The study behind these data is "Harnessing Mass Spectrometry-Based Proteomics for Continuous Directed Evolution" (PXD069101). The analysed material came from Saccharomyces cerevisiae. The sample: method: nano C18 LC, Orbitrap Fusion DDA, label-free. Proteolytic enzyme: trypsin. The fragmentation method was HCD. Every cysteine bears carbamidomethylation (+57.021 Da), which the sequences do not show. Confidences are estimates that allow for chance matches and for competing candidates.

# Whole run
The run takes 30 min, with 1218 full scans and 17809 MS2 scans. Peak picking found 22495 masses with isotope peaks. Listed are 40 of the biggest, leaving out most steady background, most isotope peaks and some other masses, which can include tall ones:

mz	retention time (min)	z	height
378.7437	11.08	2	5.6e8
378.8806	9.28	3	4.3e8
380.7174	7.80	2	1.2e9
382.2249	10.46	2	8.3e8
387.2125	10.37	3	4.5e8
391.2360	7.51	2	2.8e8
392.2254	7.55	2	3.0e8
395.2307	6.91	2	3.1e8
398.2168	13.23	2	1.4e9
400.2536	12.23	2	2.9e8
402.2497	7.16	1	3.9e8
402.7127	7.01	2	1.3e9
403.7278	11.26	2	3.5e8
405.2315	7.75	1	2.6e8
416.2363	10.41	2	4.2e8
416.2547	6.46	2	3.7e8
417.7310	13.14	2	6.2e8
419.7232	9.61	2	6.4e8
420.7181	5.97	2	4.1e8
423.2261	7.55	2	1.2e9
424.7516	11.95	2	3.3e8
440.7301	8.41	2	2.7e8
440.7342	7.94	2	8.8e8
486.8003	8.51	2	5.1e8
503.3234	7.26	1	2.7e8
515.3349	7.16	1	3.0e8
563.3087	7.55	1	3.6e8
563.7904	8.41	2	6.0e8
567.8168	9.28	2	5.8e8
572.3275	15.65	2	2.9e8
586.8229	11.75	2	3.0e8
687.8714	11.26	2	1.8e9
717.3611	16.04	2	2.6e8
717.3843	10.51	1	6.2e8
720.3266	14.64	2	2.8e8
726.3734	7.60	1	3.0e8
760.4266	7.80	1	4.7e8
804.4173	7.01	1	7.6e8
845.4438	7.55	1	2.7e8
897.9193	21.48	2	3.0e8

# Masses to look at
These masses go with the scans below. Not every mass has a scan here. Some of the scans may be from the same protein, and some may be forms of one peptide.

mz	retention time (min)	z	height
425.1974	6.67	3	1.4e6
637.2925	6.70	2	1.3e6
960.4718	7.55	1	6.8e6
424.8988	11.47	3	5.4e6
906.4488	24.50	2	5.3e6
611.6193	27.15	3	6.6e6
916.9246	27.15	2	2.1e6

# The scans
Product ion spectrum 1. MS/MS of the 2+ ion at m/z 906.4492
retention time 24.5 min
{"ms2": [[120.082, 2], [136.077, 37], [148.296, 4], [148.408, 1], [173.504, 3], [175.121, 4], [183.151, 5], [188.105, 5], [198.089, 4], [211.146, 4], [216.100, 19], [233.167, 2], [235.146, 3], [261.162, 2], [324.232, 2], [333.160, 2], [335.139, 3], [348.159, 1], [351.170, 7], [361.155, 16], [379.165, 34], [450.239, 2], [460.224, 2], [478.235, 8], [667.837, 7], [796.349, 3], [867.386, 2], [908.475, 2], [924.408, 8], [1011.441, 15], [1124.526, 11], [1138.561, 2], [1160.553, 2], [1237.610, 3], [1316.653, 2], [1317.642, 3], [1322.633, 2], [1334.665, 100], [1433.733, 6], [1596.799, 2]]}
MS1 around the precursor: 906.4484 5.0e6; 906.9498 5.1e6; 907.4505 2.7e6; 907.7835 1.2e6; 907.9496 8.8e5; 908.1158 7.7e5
Best hit: NTYVPILSGANMNFDR, 99%
From: Threonine dehydratase, mitochondrial (ILV1, P00927)
Fragment matches:
120.082,imm. F
136.077,imm. Y
175.121,y1
183.151,internal PI-CO
188.105,a2
198.089,b2-H2O
211.146,internal PI
216.100,b2
324.232,internal PIL
351.170,a3
361.155,b3-H2O
379.165,b3
450.239,a4
460.224,b4-H2O
478.235,b4
667.837,y12²⁺
796.349,y6
867.386,y7
924.408,y8
1011.441,y9
1124.526,y10
1237.610,y11
1316.653,y12-H2O
1317.642,y12-NH3
1334.665,y12
1433.733,y13
1596.799,y14

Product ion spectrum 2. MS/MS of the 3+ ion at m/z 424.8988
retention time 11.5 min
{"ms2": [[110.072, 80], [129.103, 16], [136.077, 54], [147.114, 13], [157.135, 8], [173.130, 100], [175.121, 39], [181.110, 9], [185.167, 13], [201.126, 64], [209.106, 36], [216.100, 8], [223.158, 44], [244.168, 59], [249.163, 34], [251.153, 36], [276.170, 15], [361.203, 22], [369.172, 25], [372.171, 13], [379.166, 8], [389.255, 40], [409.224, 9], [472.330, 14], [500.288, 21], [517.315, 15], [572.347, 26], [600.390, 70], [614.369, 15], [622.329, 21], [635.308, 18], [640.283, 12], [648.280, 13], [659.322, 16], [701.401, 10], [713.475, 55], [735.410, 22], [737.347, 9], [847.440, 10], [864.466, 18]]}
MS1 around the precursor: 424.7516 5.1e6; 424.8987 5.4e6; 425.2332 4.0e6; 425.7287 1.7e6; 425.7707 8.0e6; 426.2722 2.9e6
Best hit: EFPERPGALTR, 90%
From: Threonine dehydratase, mitochondrial (ILV1, P00927)
Fragment matches:
175.121,y1
276.170,y2
389.255,y3
500.288,y5-NH3
517.315,y5
614.369,y6
659.322,b5

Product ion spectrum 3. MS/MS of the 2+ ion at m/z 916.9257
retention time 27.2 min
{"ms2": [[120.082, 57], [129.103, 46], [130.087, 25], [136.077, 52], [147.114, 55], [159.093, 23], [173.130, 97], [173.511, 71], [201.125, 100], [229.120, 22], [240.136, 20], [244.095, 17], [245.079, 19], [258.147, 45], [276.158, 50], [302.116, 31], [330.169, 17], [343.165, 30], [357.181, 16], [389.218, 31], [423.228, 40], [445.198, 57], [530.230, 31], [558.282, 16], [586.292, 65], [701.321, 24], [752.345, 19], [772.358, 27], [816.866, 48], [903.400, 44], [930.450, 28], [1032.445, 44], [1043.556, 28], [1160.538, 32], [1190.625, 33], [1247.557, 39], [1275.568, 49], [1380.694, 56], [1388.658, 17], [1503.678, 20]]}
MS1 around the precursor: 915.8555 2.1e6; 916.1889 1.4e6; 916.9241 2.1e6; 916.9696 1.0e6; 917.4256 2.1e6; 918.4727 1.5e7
Best hit: SLEDLDKEMADYFEK, 99%
From: RNA annealing protein YRA1 (YRA1, Q12159)
Fragment matches:
120.082,imm. F
129.103,y1-H2O
130.087,y1-NH3
136.077,imm. Y
147.114,y1
173.130,a2
201.125,b2
229.120,internal DL
245.079,internal ED
258.147,y2-H2O
276.158,y2
330.169,b3
423.228,y3
445.198,b4
558.282,b5
586.292,y4
701.321,y5
752.345,y12²⁺
772.358,y6
816.866,y13²⁺
903.400,y7
930.450,b8
1032.445,y8
1160.538,y9
1247.557,b11
1275.568,y10
1388.658,y11
1503.678,y12

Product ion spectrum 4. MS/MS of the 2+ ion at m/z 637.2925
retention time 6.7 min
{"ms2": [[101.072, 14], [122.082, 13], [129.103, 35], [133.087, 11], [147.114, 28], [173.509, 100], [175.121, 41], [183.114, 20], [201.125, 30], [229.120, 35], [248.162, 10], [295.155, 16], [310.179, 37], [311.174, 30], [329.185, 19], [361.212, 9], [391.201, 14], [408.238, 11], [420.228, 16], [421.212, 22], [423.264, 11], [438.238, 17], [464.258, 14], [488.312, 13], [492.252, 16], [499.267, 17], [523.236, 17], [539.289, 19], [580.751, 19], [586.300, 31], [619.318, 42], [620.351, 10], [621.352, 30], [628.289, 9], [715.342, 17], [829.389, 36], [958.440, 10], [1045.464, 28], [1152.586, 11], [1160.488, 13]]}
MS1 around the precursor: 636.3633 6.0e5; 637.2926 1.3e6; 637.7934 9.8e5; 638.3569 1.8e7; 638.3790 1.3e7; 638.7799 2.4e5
Best hit: LDSENESGTGHK, 99%
From: General transcriptional corepressor TUP1 (TUP1, P16649)
Fragment matches:
129.103,y1-H2O
147.114,y1
201.125,a2
229.120,b2
499.267,y5
523.236,y10²⁺
580.751,y11²⁺
586.300,y6
628.289,precursor-H2O²⁺
715.342,y7
829.389,y8
958.440,y9
1045.464,y10
1160.488,y11

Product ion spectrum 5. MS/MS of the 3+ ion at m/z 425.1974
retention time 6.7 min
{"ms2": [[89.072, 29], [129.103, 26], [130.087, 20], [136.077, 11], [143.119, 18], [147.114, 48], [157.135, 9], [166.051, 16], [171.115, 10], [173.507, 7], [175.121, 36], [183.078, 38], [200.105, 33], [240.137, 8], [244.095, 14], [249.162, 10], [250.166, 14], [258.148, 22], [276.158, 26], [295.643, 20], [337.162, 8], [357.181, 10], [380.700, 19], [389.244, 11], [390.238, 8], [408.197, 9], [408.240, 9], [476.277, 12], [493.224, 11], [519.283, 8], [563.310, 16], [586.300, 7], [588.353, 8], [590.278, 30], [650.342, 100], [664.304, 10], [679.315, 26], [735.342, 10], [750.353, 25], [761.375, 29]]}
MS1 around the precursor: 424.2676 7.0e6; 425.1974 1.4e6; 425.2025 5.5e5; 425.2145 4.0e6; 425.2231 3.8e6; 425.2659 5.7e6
Best hit: LDSENESGTGHK, 60%
From: General transcriptional corepressor TUP1 (TUP1, P16649), if the peptide is right
Fragment matches:
129.103,y1-H2O
130.087,y1-NH3
147.114,y1
586.300,y6

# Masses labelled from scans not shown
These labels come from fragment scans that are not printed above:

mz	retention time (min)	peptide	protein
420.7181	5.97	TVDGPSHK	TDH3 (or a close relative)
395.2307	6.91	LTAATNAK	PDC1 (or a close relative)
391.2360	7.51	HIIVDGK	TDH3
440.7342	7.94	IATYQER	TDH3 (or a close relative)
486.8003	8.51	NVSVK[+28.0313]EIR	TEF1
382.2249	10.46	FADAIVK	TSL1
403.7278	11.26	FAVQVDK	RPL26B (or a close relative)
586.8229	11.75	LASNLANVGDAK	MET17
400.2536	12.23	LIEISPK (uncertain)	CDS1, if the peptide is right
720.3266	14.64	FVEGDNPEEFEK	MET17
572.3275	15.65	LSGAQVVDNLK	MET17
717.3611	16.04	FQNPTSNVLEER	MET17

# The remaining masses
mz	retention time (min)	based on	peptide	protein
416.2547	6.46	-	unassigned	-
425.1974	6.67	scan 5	LDSENESGTGHK (uncertain)	TUP1, if the peptide is right
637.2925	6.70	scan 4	LDSENESGTGHK	TUP1
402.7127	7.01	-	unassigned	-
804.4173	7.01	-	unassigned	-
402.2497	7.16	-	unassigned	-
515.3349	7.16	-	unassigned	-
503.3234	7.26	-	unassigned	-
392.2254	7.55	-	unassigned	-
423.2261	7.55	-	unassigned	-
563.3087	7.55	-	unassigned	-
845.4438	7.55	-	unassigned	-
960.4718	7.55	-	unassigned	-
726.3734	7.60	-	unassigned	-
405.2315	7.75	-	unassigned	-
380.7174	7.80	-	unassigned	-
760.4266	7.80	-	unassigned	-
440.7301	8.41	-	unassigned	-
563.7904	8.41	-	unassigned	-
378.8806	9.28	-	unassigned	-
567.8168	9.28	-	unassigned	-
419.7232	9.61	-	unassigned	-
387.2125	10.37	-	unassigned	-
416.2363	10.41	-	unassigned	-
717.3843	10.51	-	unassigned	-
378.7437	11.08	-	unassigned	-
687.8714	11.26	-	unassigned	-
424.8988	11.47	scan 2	EFPERPGALTR	ILV1
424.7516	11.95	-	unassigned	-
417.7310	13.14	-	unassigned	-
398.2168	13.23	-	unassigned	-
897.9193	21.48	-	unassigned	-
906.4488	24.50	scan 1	NTYVPILSGANMNFDR	ILV1
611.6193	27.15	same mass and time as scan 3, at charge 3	SLEDLDKEMADYFEK	YRA1
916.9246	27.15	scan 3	SLEDLDKEMADYFEK	YRA1

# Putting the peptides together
- Scans 1 and 2: 2 peptides of Threonine dehydratase, mitochondrial (ILV1, P00927). These scans cover residues 362-377 and 500-510 of its 576 residues.